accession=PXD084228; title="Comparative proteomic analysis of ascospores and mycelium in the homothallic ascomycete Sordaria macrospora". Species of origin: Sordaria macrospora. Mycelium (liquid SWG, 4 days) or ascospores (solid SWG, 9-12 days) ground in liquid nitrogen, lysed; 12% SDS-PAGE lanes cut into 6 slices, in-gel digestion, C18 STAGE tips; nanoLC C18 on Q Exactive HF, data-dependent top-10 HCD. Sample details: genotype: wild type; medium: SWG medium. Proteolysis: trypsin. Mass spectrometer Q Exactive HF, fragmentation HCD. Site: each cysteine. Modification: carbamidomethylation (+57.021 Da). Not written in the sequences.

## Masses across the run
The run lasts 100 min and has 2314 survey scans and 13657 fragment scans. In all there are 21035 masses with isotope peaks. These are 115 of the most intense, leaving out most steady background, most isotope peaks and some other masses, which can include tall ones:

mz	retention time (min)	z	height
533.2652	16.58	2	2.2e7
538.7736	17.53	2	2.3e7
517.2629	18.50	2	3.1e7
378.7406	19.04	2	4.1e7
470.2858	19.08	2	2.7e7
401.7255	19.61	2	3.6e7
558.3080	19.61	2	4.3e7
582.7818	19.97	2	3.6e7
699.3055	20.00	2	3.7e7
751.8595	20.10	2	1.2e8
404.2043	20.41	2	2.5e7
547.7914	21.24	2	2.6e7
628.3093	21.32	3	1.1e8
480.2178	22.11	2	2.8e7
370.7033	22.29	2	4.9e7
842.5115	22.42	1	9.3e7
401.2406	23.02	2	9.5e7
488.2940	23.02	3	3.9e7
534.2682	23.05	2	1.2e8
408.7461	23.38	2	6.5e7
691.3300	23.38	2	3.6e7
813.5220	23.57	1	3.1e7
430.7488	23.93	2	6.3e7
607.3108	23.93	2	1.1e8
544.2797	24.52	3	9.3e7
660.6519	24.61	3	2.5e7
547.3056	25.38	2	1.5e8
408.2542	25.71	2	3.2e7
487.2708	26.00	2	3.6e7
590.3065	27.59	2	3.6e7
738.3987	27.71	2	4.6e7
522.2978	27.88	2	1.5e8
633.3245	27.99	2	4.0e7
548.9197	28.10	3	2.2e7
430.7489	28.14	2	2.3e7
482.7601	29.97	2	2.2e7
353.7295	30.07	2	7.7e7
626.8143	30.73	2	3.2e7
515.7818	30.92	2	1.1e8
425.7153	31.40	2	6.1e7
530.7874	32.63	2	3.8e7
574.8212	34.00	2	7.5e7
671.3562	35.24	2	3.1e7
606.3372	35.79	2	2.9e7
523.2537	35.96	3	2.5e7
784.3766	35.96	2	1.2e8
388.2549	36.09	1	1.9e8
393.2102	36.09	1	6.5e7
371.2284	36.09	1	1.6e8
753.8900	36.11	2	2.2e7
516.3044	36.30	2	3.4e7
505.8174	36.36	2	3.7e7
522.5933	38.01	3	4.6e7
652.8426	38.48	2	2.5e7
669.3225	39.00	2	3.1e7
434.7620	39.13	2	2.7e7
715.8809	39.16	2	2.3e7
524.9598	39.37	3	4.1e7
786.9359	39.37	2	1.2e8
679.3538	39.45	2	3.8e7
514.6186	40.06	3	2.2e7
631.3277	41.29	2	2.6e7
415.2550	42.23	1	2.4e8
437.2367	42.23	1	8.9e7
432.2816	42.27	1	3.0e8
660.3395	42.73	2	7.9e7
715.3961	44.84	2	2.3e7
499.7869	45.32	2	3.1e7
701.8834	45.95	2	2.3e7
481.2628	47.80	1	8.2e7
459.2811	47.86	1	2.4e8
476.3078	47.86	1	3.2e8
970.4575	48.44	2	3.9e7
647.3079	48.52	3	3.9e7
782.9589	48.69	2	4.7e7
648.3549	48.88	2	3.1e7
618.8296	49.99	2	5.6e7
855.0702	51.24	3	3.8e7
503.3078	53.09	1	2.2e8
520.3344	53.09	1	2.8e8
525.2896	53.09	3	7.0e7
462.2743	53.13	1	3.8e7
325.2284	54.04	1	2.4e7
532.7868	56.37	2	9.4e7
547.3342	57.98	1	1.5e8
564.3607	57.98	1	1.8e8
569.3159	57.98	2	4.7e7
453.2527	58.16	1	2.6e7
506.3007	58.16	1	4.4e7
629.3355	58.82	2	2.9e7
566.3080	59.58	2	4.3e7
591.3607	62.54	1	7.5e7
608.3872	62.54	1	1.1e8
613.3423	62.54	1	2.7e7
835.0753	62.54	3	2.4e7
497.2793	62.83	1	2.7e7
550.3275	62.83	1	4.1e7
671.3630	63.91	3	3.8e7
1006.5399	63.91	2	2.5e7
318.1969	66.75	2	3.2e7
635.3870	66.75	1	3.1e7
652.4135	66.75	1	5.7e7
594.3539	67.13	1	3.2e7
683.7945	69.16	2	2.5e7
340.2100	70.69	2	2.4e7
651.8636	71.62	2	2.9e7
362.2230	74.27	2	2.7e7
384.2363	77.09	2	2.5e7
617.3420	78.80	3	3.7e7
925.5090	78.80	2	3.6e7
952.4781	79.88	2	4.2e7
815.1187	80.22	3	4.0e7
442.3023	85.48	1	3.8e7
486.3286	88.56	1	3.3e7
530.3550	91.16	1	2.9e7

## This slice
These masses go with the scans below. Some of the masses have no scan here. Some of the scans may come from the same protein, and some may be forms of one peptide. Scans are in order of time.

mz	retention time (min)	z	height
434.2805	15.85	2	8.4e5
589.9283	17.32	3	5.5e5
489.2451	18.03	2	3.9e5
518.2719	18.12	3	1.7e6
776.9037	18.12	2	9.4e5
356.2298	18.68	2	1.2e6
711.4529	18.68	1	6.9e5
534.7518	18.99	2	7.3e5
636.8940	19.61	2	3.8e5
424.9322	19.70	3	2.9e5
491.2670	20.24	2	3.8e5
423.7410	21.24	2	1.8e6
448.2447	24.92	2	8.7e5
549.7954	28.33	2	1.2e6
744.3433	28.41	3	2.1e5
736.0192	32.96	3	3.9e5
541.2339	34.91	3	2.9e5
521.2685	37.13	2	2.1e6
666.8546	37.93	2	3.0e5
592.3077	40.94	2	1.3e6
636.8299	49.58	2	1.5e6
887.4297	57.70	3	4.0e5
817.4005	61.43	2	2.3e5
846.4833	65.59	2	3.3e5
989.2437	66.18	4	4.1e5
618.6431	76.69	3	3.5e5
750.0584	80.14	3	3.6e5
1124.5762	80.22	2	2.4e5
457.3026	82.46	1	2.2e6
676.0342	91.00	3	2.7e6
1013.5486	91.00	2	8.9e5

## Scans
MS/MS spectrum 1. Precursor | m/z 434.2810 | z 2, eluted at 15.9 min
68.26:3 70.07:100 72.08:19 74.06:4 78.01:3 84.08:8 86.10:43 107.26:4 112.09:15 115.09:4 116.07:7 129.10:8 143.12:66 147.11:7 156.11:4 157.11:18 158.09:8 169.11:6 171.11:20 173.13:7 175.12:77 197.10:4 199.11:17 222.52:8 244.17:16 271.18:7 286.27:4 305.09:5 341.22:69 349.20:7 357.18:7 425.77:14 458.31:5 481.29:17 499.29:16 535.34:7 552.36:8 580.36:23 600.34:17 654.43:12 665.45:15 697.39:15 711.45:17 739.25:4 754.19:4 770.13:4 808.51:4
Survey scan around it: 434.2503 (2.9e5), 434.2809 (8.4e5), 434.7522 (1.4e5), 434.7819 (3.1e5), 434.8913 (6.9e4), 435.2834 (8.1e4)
Sequence: RGPVAVIR
Probability: 99%
Protein: GTP cyclohydrolase II (SMACR_07018, A0A8S8ZCW7)
Marked peaks: 70.07 is immonium P; 175.12 is y1; 143.12 is int. VA-CO; 86.10 is immonium L/I; 580.36 is b6; 171.11 is int. VA; 72.08 is immonium V; 157.11 is y1-H2O; 711.45 is y7; 481.29 is b5; 112.09 is immonium R-NH3; 425.77 is parent-NH3²⁺; 654.43 is y6; 158.09 is y1-NH3; 552.36 is a6; 271.18 is y2-NH3; 458.31 is y4; 197.10 is b2-NH3

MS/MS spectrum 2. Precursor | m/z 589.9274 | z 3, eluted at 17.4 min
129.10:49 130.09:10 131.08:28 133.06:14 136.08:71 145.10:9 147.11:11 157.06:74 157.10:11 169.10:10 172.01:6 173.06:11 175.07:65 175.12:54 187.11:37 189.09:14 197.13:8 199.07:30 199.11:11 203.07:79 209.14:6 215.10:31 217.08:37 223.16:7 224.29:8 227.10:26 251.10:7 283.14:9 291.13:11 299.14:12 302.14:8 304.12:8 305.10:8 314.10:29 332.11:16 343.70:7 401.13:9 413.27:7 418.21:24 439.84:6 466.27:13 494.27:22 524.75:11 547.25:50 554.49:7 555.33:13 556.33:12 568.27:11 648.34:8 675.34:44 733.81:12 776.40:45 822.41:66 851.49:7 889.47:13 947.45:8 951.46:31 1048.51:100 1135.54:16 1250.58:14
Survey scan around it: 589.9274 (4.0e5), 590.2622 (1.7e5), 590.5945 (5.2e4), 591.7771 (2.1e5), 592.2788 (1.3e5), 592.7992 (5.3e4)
Sequence: SDVDTDSPEFKENER
Probability: 99%
Protein: methylcrotonoyl-CoA carboxylase (SMACR_05026, A0A8S9A7U3)
Marked peaks: 1048.51 is y8; 203.07 is b2; 822.41 is y6; 175.07 is a2; 175.12 is y1; 547.25 is y4; 675.34 is y5; 217.08 is int. DT; 187.11 is int. DV-CO; 951.46 is y7; 215.10 is int. DV; 199.07 is int. DT-H2O; 314.10 is int. DTD-H2O; 227.10 is int. PE; 418.21 is y3; 1135.54 is y9; 332.11 is int. DTD; 189.09 is int. DT-CO; 1250.58 is y10; 568.27 is y9²⁺; 524.75 is y8²⁺; 199.11 is int. PE-CO; 302.14 is b3

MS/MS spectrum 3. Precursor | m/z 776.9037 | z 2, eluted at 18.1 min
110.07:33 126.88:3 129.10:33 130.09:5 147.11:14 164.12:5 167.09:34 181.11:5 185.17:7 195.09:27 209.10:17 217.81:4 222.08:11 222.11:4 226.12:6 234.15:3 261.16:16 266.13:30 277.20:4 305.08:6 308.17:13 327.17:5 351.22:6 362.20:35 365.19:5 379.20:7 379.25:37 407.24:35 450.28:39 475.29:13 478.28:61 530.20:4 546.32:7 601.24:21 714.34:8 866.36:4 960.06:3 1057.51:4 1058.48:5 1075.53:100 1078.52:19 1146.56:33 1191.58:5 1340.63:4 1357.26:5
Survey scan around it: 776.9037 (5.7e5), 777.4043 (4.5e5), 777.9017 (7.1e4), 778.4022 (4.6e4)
Sequence: VLGHAPSDTEAITNK
Probability: 99%
Protein: asparagine--tRNA ligase (SMACR_02218, A0A8S8ZUV0)
Marked peaks: 1075.53 is y10; 478.28 is b5; 450.28 is a5; 407.24 is b4; 362.20 is y3; 167.09 is int. GH-CO; 1146.56 is y11; 129.10 is y1-H2O; 110.07 is immonium H; 266.13 is int. GHA; 195.09 is int. GH; 601.24 is int. PSDTEA; 1078.52 is b11; 209.10 is int. HA; 261.16 is y2; 147.11 is y1; 308.17 is int. LGH; 475.29 is y4; 185.17 is a2; 546.32 is y5; 130.09 is y1-NH3; 181.11 is int. HA-CO; 1340.63 is y13; 1057.51 is y10-H2O

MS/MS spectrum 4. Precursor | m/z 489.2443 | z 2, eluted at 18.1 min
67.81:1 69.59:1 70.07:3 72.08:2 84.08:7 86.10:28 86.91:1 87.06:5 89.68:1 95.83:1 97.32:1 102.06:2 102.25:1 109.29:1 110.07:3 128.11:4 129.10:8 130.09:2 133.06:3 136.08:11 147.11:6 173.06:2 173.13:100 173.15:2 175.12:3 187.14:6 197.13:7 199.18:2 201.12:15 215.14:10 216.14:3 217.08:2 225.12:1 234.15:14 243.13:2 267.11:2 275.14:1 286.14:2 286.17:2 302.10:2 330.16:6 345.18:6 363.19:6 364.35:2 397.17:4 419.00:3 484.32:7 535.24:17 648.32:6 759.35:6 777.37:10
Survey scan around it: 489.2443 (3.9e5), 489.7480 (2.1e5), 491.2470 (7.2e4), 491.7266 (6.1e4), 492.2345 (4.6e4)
Sequence: SIELGDESK
Probability: 99%
Protein: asparagine--tRNA ligase (SMACR_02218, A0A8S8ZUV0)
Marked peaks: 173.13 is a2; 86.10 is immonium L/I; 535.24 is y5; 201.12 is b2; 234.15 is y2; 777.37 is y7; 215.14 is int. IE-CO; 129.10 is y1-H2O; 84.08 is immonium K-NH3; 648.32 is y6; 363.19 is y3; 345.18 is y3-H2O; 330.16 is b3; 759.35 is y7-H2O; 147.11 is y1; 216.14 is y2-H2O; 102.06 is immonium E; 130.09 is y1-NH3; 302.10 is int. GDE; 286.14 is int. LGD; 173.06 is int. GD; 217.08 is int. ES; 243.13 is int. IE; 225.12 is int. IE-H2O

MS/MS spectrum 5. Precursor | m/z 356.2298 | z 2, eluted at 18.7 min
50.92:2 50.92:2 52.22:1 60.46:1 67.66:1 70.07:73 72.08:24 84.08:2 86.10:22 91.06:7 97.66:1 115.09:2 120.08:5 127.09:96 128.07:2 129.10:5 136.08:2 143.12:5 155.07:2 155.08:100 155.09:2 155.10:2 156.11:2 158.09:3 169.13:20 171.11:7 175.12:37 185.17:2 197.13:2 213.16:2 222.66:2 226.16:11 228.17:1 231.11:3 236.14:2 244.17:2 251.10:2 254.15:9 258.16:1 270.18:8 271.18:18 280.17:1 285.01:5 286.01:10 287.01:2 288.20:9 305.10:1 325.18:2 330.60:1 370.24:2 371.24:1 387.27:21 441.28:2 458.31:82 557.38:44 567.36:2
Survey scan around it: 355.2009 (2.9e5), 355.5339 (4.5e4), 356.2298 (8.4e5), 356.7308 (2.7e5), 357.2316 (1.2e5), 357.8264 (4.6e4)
Sequence: GPVAVIR
Probability: 99%
Protein: GTP cyclohydrolase II (SMACR_07018, A0A8S8ZCW7)
Marked peaks: 155.08 is b2; 127.09 is a2; 458.31 is y4; 70.07 is immonium P; 557.38 is y5; 175.12 is y1; 72.08 is immonium V; 86.10 is immonium L/I; 387.27 is y3; 169.13 is int. PV-CO; 271.18 is y2-NH3; 226.16 is a3; 288.20 is y2; 254.15 is b3; 270.18 is int. VAV; 171.11 is int. VA; 143.12 is int. VA-CO; 158.09 is y1-NH3; 370.24 is y3-NH3; 236.14 is b3-H2O; 185.17 is int. VI-CO; 197.13 is int. PV; 213.16 is int. VI; 441.28 is y4-NH3

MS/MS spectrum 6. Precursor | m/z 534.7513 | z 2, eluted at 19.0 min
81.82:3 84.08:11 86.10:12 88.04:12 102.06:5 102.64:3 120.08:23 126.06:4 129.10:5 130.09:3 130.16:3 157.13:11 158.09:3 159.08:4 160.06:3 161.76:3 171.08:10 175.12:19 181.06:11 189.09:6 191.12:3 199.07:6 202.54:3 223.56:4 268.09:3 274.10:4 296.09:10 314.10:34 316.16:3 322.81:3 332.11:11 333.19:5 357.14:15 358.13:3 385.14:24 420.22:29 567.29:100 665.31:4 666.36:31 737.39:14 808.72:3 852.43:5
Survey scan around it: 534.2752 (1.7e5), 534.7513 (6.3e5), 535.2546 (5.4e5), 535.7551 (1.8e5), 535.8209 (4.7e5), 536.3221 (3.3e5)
Sequence: ESDAVFSSAR
Probability: 99%
Protein: methylcrotonoyl-CoA carboxylase (SMACR_05026, A0A8S9A7U3)
Marked peaks: 567.29 is y5; 314.10 is b3-H2O; 666.36 is y6; 420.22 is y4; 385.14 is b4-H2O; 120.08 is immonium F; 175.12 is y1; 737.39 is y7; 88.04 is immonium D; 332.11 is b3; 189.09 is a2; 199.07 is b2-H2O; 852.43 is y8; 333.19 is y3; 102.06 is a1; 159.08 is int. SA; 274.10 is int. SDA; 158.09 is y1-NH3; 316.16 is y3-NH3

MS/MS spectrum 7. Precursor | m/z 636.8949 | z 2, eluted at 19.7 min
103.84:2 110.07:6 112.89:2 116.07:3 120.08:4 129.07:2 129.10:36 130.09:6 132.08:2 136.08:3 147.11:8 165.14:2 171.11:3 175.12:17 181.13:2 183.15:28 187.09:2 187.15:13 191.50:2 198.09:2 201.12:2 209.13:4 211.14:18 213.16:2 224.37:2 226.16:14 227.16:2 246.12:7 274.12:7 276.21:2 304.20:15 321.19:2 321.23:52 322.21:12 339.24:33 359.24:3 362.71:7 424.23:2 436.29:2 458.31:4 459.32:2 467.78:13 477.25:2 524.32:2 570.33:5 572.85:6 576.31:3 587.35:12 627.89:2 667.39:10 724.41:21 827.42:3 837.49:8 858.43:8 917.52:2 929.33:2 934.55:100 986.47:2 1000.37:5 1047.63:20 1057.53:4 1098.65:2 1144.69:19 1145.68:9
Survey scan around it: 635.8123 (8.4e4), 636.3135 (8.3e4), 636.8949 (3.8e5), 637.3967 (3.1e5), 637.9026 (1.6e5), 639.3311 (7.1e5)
Sequence: KPLPIHEVIAR
Probability: 99%
Protein: methylcrotonoyl-CoA carboxylase (SMACR_05026, A0A8S9A7U3)
Marked peaks: 934.55 is y8; 321.23 is b3-H2O; 339.24 is b3; 183.15 is int. PL-CO; 724.41 is y6; 1047.63 is y9; 1144.69 is y10; 211.14 is int. PL; 175.12 is y1; 226.16 is b2; 467.78 is y8²⁺; 587.35 is y5; 322.21 is b3-NH3; 837.49 is y7; 362.71 is y6²⁺; 110.07 is immonium H; 572.85 is y10²⁺; 570.33 is y5-NH3; 458.31 is y4; 209.13 is b2-NH3; 576.31 is int. PIHEV; 359.24 is y3; 213.16 is int. VI; 524.32 is y9²⁺; 917.52 is y8-NH3; 477.25 is int. PIHE; 627.89 is parent-H2O²⁺; 1098.65 is b10; 436.29 is b4

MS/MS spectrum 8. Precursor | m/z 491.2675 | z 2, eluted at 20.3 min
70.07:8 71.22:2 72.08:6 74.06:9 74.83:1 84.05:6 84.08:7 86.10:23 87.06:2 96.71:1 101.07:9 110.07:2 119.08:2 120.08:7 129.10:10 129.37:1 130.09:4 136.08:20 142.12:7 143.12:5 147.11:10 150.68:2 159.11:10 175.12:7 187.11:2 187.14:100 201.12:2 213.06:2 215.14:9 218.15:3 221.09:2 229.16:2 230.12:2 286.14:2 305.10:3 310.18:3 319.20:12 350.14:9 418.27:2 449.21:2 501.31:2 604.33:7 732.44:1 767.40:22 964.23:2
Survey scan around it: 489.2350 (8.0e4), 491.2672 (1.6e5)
Sequence: TIYGEVTAK
Probability: 99%
Protein: Small ribosomal subunit protein uS5m (SMACR_02484, A0A8S8ZKR6)
Marked peaks: 187.14 is a2; 86.10 is immonium L/I; 767.40 is y7; 136.08 is immonium Y; 319.20 is y3; 129.10 is y1-H2O; 147.11 is y1; 215.14 is b2; 350.14 is int. YGE; 74.06 is a1; 604.33 is y6; 84.08 is immonium K-NH3; 72.08 is immonium V; 84.05 is immonium E-H2O; 130.09 is y1-NH3; 218.15 is y2; 418.27 is y4; 221.09 is int. YG; 449.21 is int. YGEV; 286.14 is int. GEV; 201.12 is y2-NH3

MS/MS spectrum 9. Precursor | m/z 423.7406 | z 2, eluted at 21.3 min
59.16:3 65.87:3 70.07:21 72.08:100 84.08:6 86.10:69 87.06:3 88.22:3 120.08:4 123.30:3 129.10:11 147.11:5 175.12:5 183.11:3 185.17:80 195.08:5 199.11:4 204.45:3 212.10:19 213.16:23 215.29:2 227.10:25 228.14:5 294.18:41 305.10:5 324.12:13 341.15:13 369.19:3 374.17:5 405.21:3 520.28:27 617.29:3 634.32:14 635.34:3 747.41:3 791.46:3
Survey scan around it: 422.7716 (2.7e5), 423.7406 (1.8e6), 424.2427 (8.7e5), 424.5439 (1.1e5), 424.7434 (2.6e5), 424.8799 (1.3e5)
Sequence: VLNPEFK
Probability: 99%
Protein: asparagine--tRNA ligase (SMACR_02218, A0A8S8ZUV0)
Marked peaks: 72.08 is immonium V; 185.17 is a2; 86.10 is immonium L/I; 294.18 is y2; 520.28 is y4; 227.10 is int. PE; 213.16 is b2; 70.07 is immonium P; 212.10 is int. NP; 634.32 is y5; 341.15 is int. NPE; 129.10 is y1-H2O; 84.08 is immonium K-NH3; 228.14 is int. LN; 147.11 is y1; 374.17 is int. PEF; 120.08 is immonium F; 199.11 is int. PE-CO; 747.41 is y6; 617.29 is y5-NH3; 405.21 is y3-H2O

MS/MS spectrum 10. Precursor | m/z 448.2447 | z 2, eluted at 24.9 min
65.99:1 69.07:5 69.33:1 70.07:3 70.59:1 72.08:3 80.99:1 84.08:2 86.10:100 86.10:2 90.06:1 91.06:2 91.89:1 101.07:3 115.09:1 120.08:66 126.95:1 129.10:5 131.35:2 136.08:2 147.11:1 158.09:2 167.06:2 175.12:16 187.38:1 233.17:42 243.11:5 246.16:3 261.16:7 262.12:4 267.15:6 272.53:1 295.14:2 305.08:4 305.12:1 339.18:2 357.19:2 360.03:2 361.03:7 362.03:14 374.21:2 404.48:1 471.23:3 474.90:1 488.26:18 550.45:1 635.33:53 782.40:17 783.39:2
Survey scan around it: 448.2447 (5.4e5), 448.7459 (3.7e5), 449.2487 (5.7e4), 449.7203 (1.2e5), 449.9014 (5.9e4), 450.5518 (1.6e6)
Sequence: IFFNQAR
Probability: 99%
Protein: methylcrotonoyl-CoA carboxylase (SMACR_05026, A0A8S9A7U3)
Marked peaks: 86.10 is immonium L/I; 120.08 is immonium F; 635.33 is y5; 233.17 is a2; 488.26 is y4; 782.40 is y6; 175.12 is y1; 261.16 is b2; 267.15 is int. FF-CO; 243.11 is int. NQ; 262.12 is int. FN; 246.16 is y2; 101.07 is immonium Q; 471.23 is y4-NH3; 374.21 is y3; 357.19 is y3-NH3; 295.14 is int. FF; 158.09 is y1-NH3

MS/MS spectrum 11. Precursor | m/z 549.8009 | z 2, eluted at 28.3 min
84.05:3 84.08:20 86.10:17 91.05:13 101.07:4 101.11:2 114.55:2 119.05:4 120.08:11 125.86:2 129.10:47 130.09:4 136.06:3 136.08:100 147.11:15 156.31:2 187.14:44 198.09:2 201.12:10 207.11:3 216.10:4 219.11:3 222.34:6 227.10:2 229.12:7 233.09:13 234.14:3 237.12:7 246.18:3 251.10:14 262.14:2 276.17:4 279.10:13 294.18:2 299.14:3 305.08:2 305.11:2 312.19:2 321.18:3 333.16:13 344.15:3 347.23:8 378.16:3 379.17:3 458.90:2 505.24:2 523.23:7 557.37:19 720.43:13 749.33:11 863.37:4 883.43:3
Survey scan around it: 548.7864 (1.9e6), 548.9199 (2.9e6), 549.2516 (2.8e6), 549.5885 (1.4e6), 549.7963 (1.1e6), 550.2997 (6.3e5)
Sequence: GGTYYPITVK
Probability: 85%
Other contenders: something unlisted (15%)
Protein: methylcrotonoyl-CoA carboxylase (SMACR_05026, A0A8S9A7U3)
Marked peaks: 136.08 is immonium Y; 129.10 is y1-H2O; 84.08 is immonium K-NH3; 557.37 is y5; 86.10 is immonium L/I; 147.11 is y1; 720.43 is y6; 347.23 is y3; 130.09 is y1-NH3; 216.10 is b3; 246.18 is y2; 294.18 is int. PIT-H2O; 198.09 is b3-H2O; 312.19 is int. PIT; 101.11 is immonium K

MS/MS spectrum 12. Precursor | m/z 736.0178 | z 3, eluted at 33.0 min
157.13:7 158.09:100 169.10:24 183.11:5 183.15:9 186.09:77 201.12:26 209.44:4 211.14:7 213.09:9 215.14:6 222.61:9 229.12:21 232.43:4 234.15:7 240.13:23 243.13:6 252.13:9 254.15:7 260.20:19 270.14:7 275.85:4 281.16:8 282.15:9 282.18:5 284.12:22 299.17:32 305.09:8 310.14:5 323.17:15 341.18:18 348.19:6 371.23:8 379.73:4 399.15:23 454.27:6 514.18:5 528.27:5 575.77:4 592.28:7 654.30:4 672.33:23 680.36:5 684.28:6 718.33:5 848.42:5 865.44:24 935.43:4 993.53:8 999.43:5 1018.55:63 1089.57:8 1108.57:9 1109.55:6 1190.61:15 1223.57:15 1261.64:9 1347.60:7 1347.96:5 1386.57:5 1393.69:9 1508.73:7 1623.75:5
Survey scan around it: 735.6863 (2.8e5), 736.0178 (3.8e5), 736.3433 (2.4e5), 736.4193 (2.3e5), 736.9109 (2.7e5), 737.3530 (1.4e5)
Sequence: NAIDPADDGLDDKGQYQELK selected as M+1
Probability: 99%
Protein: Small ribosomal subunit protein uS5m (SMACR_02484, A0A8S8ZKR6)
Marked peaks: 158.09 is a2; 186.09 is b2; 299.17 is b3; 201.12 is int. ID-CO; 169.10 is int. PA; 865.44 is y7; 399.15 is int. DPAD; 284.12 is int. DPA; 229.12 is int. ID; 260.20 is y2; 1223.57 is y10; 1393.69 is y12; 282.15 is b3-NH3; 1108.57 is y9; 213.09 is int. DP; 281.16 is b3-H2O; 371.23 is y3-H2O; 993.53 is y8; 1508.73 is y13; 215.14 is int. EL-CO; 243.13 is int. EL; 1623.75 is y14; 848.42 is y7-NH3; 680.36 is y5

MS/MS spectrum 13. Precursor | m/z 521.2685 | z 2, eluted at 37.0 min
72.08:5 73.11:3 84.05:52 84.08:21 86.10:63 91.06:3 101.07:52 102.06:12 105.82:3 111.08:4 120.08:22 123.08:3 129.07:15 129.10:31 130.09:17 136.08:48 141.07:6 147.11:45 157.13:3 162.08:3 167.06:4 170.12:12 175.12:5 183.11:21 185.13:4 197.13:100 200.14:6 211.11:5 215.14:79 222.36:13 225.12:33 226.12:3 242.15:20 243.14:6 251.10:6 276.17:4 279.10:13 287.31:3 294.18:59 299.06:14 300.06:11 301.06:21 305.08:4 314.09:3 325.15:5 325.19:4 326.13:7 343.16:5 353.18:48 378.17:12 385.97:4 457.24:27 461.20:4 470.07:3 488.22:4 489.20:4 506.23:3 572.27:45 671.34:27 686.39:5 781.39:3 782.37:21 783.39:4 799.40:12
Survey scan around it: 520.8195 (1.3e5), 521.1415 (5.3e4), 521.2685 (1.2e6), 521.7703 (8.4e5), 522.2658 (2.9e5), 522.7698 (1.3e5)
Sequence: ELQVDYFK
Probability: 99%
Protein: asparagine--tRNA ligase (SMACR_02218, A0A8S8ZUV0)
Marked peaks: 215.14 is a2; 86.10 is immonium L/I; 294.18 is y2; 101.07 is immonium Q; 84.05 is immonium E-H2O; 136.08 is immonium Y; 353.18 is b3-H2O; 572.27 is y4; 147.11 is y1; 225.12 is b2-H2O; 129.10 is y1-H2O; 457.24 is y3; 671.34 is y5; 120.08 is immonium F; 84.08 is immonium K-NH3; 782.37 is y6-NH3; 242.15 is int. LQ; 130.09 is y1-NH3; 279.10 is int. DY; 799.40 is y6; 102.06 is a1; 378.17 is int. VDY; 251.10 is int. DY-CO; 243.14 is b2; 72.08 is immonium V; 343.16 is int. QVD; 276.17 is y2-H2O; 506.23 is int. QVDY; 781.39 is y6-H2O; 226.12 is b2-H2O iso1

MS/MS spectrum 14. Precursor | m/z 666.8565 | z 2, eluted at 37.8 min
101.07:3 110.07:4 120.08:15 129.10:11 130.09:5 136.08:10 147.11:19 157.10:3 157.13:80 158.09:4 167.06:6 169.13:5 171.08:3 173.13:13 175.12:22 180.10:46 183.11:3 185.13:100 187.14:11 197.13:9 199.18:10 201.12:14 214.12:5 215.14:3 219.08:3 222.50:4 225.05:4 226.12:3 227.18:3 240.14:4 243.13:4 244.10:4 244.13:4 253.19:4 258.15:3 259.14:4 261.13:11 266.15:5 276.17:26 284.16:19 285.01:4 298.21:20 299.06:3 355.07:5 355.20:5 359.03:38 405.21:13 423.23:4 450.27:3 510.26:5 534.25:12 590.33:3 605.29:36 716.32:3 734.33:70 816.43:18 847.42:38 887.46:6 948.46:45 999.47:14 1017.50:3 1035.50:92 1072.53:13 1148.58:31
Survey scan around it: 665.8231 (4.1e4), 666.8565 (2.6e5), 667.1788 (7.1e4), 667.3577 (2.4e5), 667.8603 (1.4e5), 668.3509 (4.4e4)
Sequence: ALLSTIEAEETR
Probability: 99%
Protein: serine--tRNA ligase (SMACR_09365, A0A8S8ZKW8)
Marked peaks: 185.13 is b2; 1035.50 is y9; 157.13 is a2; 734.33 is y6; 948.46 is y8; 847.42 is y7; 605.29 is y5; 1148.58 is y10; 276.17 is y2; 175.12 is y1; 298.21 is b3; 201.12 is int. LS; 405.21 is y3; 173.13 is int. LS-CO; 534.25 is y4; 187.14 is int. TI-CO; 199.18 is int. LL-CO; 197.13 is int. TI-H2O; 259.14 is y2-NH3; 158.09 is y1-NH3; 243.13 is int. IE; 1017.50 is y9-H2O; 183.11 is int. LS-H2O; 215.14 is int. TI; 227.18 is int. LL; 716.32 is y6-H2O

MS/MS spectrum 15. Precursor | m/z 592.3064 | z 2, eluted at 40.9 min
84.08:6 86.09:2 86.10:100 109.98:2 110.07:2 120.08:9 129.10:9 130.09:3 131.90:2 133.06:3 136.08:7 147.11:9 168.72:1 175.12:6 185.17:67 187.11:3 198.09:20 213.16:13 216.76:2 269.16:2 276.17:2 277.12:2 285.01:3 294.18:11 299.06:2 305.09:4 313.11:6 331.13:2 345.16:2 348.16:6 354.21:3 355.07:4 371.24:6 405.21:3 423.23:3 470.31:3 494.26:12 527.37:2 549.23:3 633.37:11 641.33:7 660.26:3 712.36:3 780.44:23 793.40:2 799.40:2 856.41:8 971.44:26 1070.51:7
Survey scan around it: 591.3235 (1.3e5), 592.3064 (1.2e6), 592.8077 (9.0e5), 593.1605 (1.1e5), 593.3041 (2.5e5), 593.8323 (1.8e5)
Sequence: IVDGSAFAEFK
Probability: 99%
Protein: methylcrotonoyl-CoA carboxylase (SMACR_05026, A0A8S9A7U3)
Marked peaks: 86.10 is immonium L/I; 185.17 is a2; 971.44 is y9; 213.16 is b2; 494.26 is y4; 294.18 is y2; 129.10 is y1-H2O; 120.08 is immonium F; 147.11 is y1; 856.41 is y8; 1070.51 is y10; 641.33 is y5; 84.08 is immonium K-NH3; 348.16 is int. FAE; 130.09 is y1-NH3; 405.21 is y3-H2O; 423.23 is y3; 712.36 is y6; 799.40 is y7; 276.17 is y2-H2O

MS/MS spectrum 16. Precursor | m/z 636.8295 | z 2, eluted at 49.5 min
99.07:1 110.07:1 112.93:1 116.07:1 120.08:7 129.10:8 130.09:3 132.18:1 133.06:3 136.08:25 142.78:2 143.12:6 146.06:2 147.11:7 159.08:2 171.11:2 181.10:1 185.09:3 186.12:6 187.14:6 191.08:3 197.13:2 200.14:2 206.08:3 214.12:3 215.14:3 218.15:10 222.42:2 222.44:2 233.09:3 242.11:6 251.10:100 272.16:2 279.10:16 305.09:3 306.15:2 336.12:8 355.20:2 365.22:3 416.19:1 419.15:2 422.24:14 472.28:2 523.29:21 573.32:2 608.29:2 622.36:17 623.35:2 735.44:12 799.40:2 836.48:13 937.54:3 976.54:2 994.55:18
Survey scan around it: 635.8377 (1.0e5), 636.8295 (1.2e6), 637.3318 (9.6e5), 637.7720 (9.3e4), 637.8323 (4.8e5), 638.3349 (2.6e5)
Sequence: DYGTTLVTGFAK
Probability: 99%
Protein: methylcrotonoyl-CoA carboxylase (SMACR_05026, A0A8S9A7U3)
Marked peaks: 251.10 is a2; 136.08 is immonium Y; 523.29 is y5; 994.55 is y10; 622.36 is y6; 279.10 is b2; 422.24 is y4; 836.48 is y8; 735.44 is y7; 218.15 is y2; 336.12 is b3; 129.10 is y1-H2O; 120.08 is immonium F; 147.11 is y1; 187.14 is int. TL-CO; 215.14 is int. TL; 130.09 is y1-NH3; 365.22 is y3; 937.54 is y9; 976.54 is y10-H2O; 197.13 is int. TL-H2O; 159.08 is int. GT; 419.15 is b4-H2O; 200.14 is y2-H2O; 306.15 is int. TGF

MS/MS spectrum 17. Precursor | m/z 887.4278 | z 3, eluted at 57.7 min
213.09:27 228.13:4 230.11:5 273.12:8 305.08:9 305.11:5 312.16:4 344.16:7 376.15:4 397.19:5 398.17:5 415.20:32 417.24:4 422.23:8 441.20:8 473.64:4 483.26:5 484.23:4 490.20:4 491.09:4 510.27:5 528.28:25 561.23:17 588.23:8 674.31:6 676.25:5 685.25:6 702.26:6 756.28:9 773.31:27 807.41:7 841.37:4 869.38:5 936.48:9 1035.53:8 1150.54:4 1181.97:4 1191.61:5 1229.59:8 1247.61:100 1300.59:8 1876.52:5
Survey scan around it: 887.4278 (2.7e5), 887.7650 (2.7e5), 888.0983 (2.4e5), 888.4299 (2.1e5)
Sequence: SGQAAIPDPYDNAIPDVEANSITSSK
Probability: 90%
Protein: L-type lectin-like domain-containing protein (SMACR_02261, A0A8S8ZJP9)
Marked peaks: 1247.61 is y12; 415.20 is b5; 213.09 is int. PD; 528.28 is b6; 561.23 is int. PYDNA; 936.48 is y9; 588.23 is int. PDPYD; 1035.53 is y10; 273.12 is b3; 441.20 is int. PDVE; 422.23 is y4; 1229.59 is y12-H2O; 1300.59 is b13; 807.41 is y8; 344.16 is b4; 674.31 is int. PYDNAI; 397.19 is b5-H2O; 510.27 is b6-H2O; 398.17 is b5-NH3; 1150.54 is y11; 490.20 is int. PYDN; 376.15 is int. DPY; 312.16 is int. PDV

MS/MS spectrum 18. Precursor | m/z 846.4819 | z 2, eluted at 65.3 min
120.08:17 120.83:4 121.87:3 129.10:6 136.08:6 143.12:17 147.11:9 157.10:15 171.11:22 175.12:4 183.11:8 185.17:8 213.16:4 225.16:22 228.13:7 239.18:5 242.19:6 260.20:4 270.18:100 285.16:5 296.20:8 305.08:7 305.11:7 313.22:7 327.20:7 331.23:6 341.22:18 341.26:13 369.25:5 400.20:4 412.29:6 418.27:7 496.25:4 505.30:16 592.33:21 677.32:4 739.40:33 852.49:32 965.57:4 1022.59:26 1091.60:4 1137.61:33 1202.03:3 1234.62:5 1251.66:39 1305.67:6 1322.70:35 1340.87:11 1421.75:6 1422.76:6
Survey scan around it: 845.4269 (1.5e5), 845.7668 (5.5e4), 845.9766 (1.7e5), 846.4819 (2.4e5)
Sequence: VGIVANN(deam)GILFSSSALK selected as M+1
Probability: 90%
Protein: methylcrotonoyl-CoA carboxylase (SMACR_05026, A0A8S9A7U3)
Marked peaks: 270.18 is b3; 1251.66 is y12; 1322.70 is y13; 1137.61 is y11; 739.40 is y7; 852.49 is y8; 1022.59 is y10; 171.11 is int. GI; 592.33 is y6; 341.22 is int. GIVA; 120.08 is immonium F; 143.12 is int. GI-CO; 505.30 is y5; 157.10 is b2; 341.26 is a4; 147.11 is y1; 185.17 is int. IV-CO; 418.27 is y4; 313.22 is y3-H2O; 331.23 is y3; 1422.76 is y14 iso1; 129.10 is a2; 1421.75 is y14; 1305.67 is y13-NH3; 242.19 is a3; 369.25 is b4; 285.16 is int. VAN; 1234.62 is y12-NH3; 260.20 is y2; 965.57 is y9; 213.16 is int. IV

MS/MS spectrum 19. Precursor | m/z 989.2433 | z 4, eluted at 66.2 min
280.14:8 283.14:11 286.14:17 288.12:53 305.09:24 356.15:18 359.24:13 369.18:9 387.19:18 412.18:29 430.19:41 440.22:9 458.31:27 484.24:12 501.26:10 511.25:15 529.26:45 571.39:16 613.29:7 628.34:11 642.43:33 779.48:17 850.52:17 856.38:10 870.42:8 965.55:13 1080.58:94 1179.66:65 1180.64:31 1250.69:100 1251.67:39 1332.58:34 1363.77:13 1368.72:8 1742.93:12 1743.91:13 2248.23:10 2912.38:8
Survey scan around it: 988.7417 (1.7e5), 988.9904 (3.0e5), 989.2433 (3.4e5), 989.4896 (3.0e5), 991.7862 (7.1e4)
Sequence: AATGEVVSPEELGGGAMHSSVSGVTDYLAVDDAHAIVLAR selected as M+2
Probability: 90%
Protein: methylcrotonoyl-CoA carboxylase (SMACR_05026, A0A8S9A7U3)
Marked peaks: 1250.69 is y12; 1080.58 is y10; 1179.66 is y11; 288.12 is int. TGE; 529.26 is b6; 430.19 is b5; 642.43 is y6; 412.18 is b5-H2O; 458.31 is y4; 387.19 is int. TGEV; 356.15 is int. PEE; 286.14 is int. GEV; 850.52 is y8; 779.48 is y7; 571.39 is y5; 511.25 is b6-H2O; 965.55 is y9; 359.24 is y3; 1363.77 is y13; 1742.93 is y16; 283.14 is b4-H2O; 628.34 is b7; 501.26 is a6

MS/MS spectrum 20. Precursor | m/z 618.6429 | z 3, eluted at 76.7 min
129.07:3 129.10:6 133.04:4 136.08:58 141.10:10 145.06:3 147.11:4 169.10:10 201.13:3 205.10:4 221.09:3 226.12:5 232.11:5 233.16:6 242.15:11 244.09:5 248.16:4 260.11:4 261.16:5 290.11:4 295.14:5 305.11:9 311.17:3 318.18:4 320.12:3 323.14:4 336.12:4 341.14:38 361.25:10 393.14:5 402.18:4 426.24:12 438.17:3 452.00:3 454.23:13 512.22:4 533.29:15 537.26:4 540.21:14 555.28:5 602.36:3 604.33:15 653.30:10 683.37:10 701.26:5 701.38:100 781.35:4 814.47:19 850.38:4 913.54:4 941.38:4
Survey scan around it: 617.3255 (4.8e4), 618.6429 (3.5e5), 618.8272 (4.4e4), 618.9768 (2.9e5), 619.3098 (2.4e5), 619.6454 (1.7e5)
Sequence: DGYGFLQCVLPAGDLTK
Probability: 99%
Protein: asparagine--tRNA ligase (SMACR_02218, A0A8S8ZUV0)
Marked peaks: 701.38 is y7; 136.08 is immonium Y; 341.14 is int. PAGD; 814.47 is y8; 604.33 is y6; 533.29 is y5; 540.21 is b5; 454.23 is int. PAGDL; 242.15 is int. LQ; 361.25 is y3; 141.10 is int. PA-CO; 169.10 is int. PA; 653.30 is b6; 683.37 is y7-H2O; 129.10 is y1-H2O; 233.16 is int. FL-CO; 393.14 is b4; 226.12 is int. PAG; 232.11 is int. CV-CO; 244.09 is int. AGD; 555.28 is int. PAGDLT; 261.16 is int. FL; 133.04 is immonium C(cam); 147.11 is y1; 318.18 is int. GFL; 336.12 is b3; 205.10 is int. GF; 941.38 is b8; 248.16 is y2; 913.54 is y9; 260.11 is int. CV; 402.18 is int. LQC; 512.22 is a5; 781.35 is b7; 129.07 is int. AG; 221.09 is int. GY; 145.06 is a2

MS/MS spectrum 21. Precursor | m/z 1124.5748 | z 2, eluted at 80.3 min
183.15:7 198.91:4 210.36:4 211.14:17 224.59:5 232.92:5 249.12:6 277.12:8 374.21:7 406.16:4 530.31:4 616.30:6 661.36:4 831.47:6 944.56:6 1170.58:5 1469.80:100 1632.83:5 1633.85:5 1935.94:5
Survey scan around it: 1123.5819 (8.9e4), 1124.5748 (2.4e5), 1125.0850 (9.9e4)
Sequence: FEEPLYPADELLGIASTNLR
Probability: 90%
Protein: methylcrotonoyl-CoA carboxylase (SMACR_05026, A0A8S9A7U3)
Marked peaks: 1469.80 is y14; 211.14 is int. PL; 277.12 is b2; 183.15 is int. PL-CO; 374.21 is int. PLY; 944.56 is y9; 831.47 is y8; 616.30 is b5; 249.12 is a2; 1633.85 is y15 iso1; 1632.83 is y15; 661.36 is y6; 406.16 is b3

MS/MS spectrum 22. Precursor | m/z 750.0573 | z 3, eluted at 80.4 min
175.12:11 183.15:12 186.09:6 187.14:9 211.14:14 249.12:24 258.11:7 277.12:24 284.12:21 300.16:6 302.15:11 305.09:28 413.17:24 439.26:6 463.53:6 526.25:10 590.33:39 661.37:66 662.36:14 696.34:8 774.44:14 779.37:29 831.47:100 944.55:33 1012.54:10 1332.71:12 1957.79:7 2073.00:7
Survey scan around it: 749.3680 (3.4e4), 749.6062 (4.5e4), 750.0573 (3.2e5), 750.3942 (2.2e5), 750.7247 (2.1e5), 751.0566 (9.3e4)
Same neutral mass as scan 21, in a different charge state and at about the same time. Recurring here: scan 21's b2, y6, y8 and y9.
Sequence: FEEPLYPADELLGIASTNLR
Probability: 90%
Protein: methylcrotonoyl-CoA carboxylase (SMACR_05026, A0A8S9A7U3)
Marked peaks: 831.47 is y8; 661.37 is y6; 590.33 is y5; 944.55 is y9; 779.37 is b6; 249.12 is a2; 277.12 is b2; 413.17 is int. PADE; 284.12 is int. PAD; 774.44 is y7; 211.14 is int. PL; 183.15 is int. PL-CO; 175.12 is y1; 526.25 is int. PADEL

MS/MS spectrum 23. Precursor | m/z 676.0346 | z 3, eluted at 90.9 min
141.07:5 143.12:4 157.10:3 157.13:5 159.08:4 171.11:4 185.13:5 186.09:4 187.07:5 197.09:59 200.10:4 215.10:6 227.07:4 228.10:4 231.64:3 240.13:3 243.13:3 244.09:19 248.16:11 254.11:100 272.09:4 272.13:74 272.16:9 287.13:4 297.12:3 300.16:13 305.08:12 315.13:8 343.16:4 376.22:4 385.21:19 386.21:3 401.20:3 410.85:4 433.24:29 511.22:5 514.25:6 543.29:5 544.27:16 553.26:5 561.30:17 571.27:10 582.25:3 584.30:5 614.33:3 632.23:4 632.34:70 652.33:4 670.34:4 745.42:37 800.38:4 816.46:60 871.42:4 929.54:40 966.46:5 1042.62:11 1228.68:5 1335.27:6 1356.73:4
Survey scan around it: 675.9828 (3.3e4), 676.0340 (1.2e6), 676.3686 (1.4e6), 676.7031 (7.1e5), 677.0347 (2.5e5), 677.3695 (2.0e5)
Sequence: (ac)-ATGLEGVQDALLAIAQGQTK
Probability: 99%
Protein: GTP cyclohydrolase II (SMACR_07018, A0A8S8ZCW7)
Marked peaks: 254.11 is b3-H2O; 272.13 is b3; 632.34 is y6; 816.46 is y8; 197.09 is b2-H2O; 929.54 is y9; 745.42 is y7; 433.24 is y4; 244.09 is int. QD; 385.21 is b4; 561.30 is y5; 544.27 is y5-NH3; 300.16 is int. GLE; 248.16 is y2; 1042.62 is y10; 571.27 is b6; 272.16 is int. TGL; 315.13 is int. QDA; 514.25 is b5; 215.10 is b2; 553.26 is b6-H2O; 185.13 is int. AL; 187.07 is int. EG; 543.29 is y5-H2O; 966.46 is b10-H2O; 157.13 is int. AL-CO; 1228.68 is y12; 171.11 is int. GL; 143.12 is int. GL-CO; 186.09 is int. QG; 670.34 is b7; 343.16 is int. VQD; 652.33 is b7-H2O; 200.10 is int. AQ; 287.13 is int. GQT; 376.22 is y3; 1356.73 is y13; 614.33 is y6-H2O; 243.13 is int. LE; 401.20 is int. TGLE; 157.10 is int. GV

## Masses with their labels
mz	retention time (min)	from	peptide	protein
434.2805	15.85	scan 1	RGPVAVIR	GTP cyclohydrolase II (A0A8S8ZCW7)
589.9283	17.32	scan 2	SDVDTDSPEFKENER	methylcrotonoyl-CoA carboxylase (A0A8S9A7U3)
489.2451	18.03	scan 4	SIELGDESK	asparagine--tRNA ligase (A0A8S8ZUV0)
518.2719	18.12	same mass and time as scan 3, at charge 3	VLGHAPSDTEAITNK	asparagine--tRNA ligase (A0A8S8ZUV0)
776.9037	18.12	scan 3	VLGHAPSDTEAITNK	asparagine--tRNA ligase (A0A8S8ZUV0)
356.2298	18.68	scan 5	GPVAVIR	GTP cyclohydrolase II (A0A8S8ZCW7)
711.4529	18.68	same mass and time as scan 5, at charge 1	GPVAVIR	GTP cyclohydrolase II (A0A8S8ZCW7)
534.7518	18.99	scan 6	ESDAVFSSAR	methylcrotonoyl-CoA carboxylase (A0A8S9A7U3)
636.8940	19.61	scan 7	KPLPIHEVIAR	methylcrotonoyl-CoA carboxylase (A0A8S9A7U3)
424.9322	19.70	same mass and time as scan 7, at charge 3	KPLPIHEVIAR	methylcrotonoyl-CoA carboxylase (A0A8S9A7U3)
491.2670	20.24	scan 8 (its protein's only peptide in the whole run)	TIYGEVTAK	Small ribosomal subunit protein uS5m (A0A8S8ZKR6) (rests on one peptide)
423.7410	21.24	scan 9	VLNPEFK	asparagine--tRNA ligase (A0A8S8ZUV0)
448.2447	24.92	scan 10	IFFNQAR	methylcrotonoyl-CoA carboxylase (A0A8S9A7U3)
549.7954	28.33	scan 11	GGTYYPITVK	methylcrotonoyl-CoA carboxylase (A0A8S9A7U3)
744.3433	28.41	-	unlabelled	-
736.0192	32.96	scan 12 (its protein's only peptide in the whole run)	NAIDPADDGLDDKGQYQELK selected as M+1	Small ribosomal subunit protein uS5m (A0A8S8ZKR6) (rests on one peptide)
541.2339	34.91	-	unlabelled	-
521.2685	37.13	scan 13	ELQVDYFK	asparagine--tRNA ligase (A0A8S8ZUV0)
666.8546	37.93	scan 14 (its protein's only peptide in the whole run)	ALLSTIEAEETR	serine--tRNA ligase (A0A8S8ZKW8) (rests on one peptide)
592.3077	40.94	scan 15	IVDGSAFAEFK	methylcrotonoyl-CoA carboxylase (A0A8S9A7U3)
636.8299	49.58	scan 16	DYGTTLVTGFAK	methylcrotonoyl-CoA carboxylase (A0A8S9A7U3)
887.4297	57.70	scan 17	SGQAAIPDPYDNAIPDVEANSITSSK	L-type lectin-like domain-containing protein (A0A8S8ZJP9)
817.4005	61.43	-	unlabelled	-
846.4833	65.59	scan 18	VGIVANN(deam)GILFSSSALK selected as M+1	methylcrotonoyl-CoA carboxylase (A0A8S9A7U3)
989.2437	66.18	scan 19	AATGEVVSPEELGGGAMHSSVSGVTDYLAVDDAHAIVLAR selected as M+2	methylcrotonoyl-CoA carboxylase (A0A8S9A7U3)
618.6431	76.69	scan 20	DGYGFLQCVLPAGDLTK	asparagine--tRNA ligase (A0A8S8ZUV0)
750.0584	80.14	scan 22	FEEPLYPADELLGIASTNLR	methylcrotonoyl-CoA carboxylase (A0A8S9A7U3)
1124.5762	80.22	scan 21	FEEPLYPADELLGIASTNLR	methylcrotonoyl-CoA carboxylase (A0A8S9A7U3)
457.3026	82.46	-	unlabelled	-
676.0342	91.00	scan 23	(ac)-ATGLEGVQDALLAIAQGQTK	GTP cyclohydrolase II (A0A8S8ZCW7)
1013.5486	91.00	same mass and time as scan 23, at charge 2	(ac)-ATGLEGVQDALLAIAQGQTK	GTP cyclohydrolase II (A0A8S8ZCW7)

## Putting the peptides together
- Scans 1, 5 and 23: 3 peptides of GTP cyclohydrolase II (SMACR_07018, A0A8S8ZCW7). These scans cover residues 2-21 and 122-129 of its 527 residues.
- Scans 2, 6, 7, 10, 11, 15, 16, 18, 19, 21 and 22: 10 peptides of methylcrotonoyl-CoA carboxylase (SMACR_05026, A0A8S9A7U3). These scans cover residues 88-102, 197-206, 249-255, 304-343, 369-410, 412-423, 429-445 and 562-571 of its 613 residues.
- Scans 3, 4, 9, 13 and 20: 5 peptides of asparagine--tRNA ligase (SMACR_02218, A0A8S8ZUV0). These scans cover residues 141-149, 176-192, 225-247 and 407-413 of its 580 residues.
- Scans 8 and 12: 2 peptides of Small ribosomal subunit protein uS5m (SMACR_02484, A0A8S8ZKR6). These scans cover residues 279-298 and 381-389 of its 475 residues.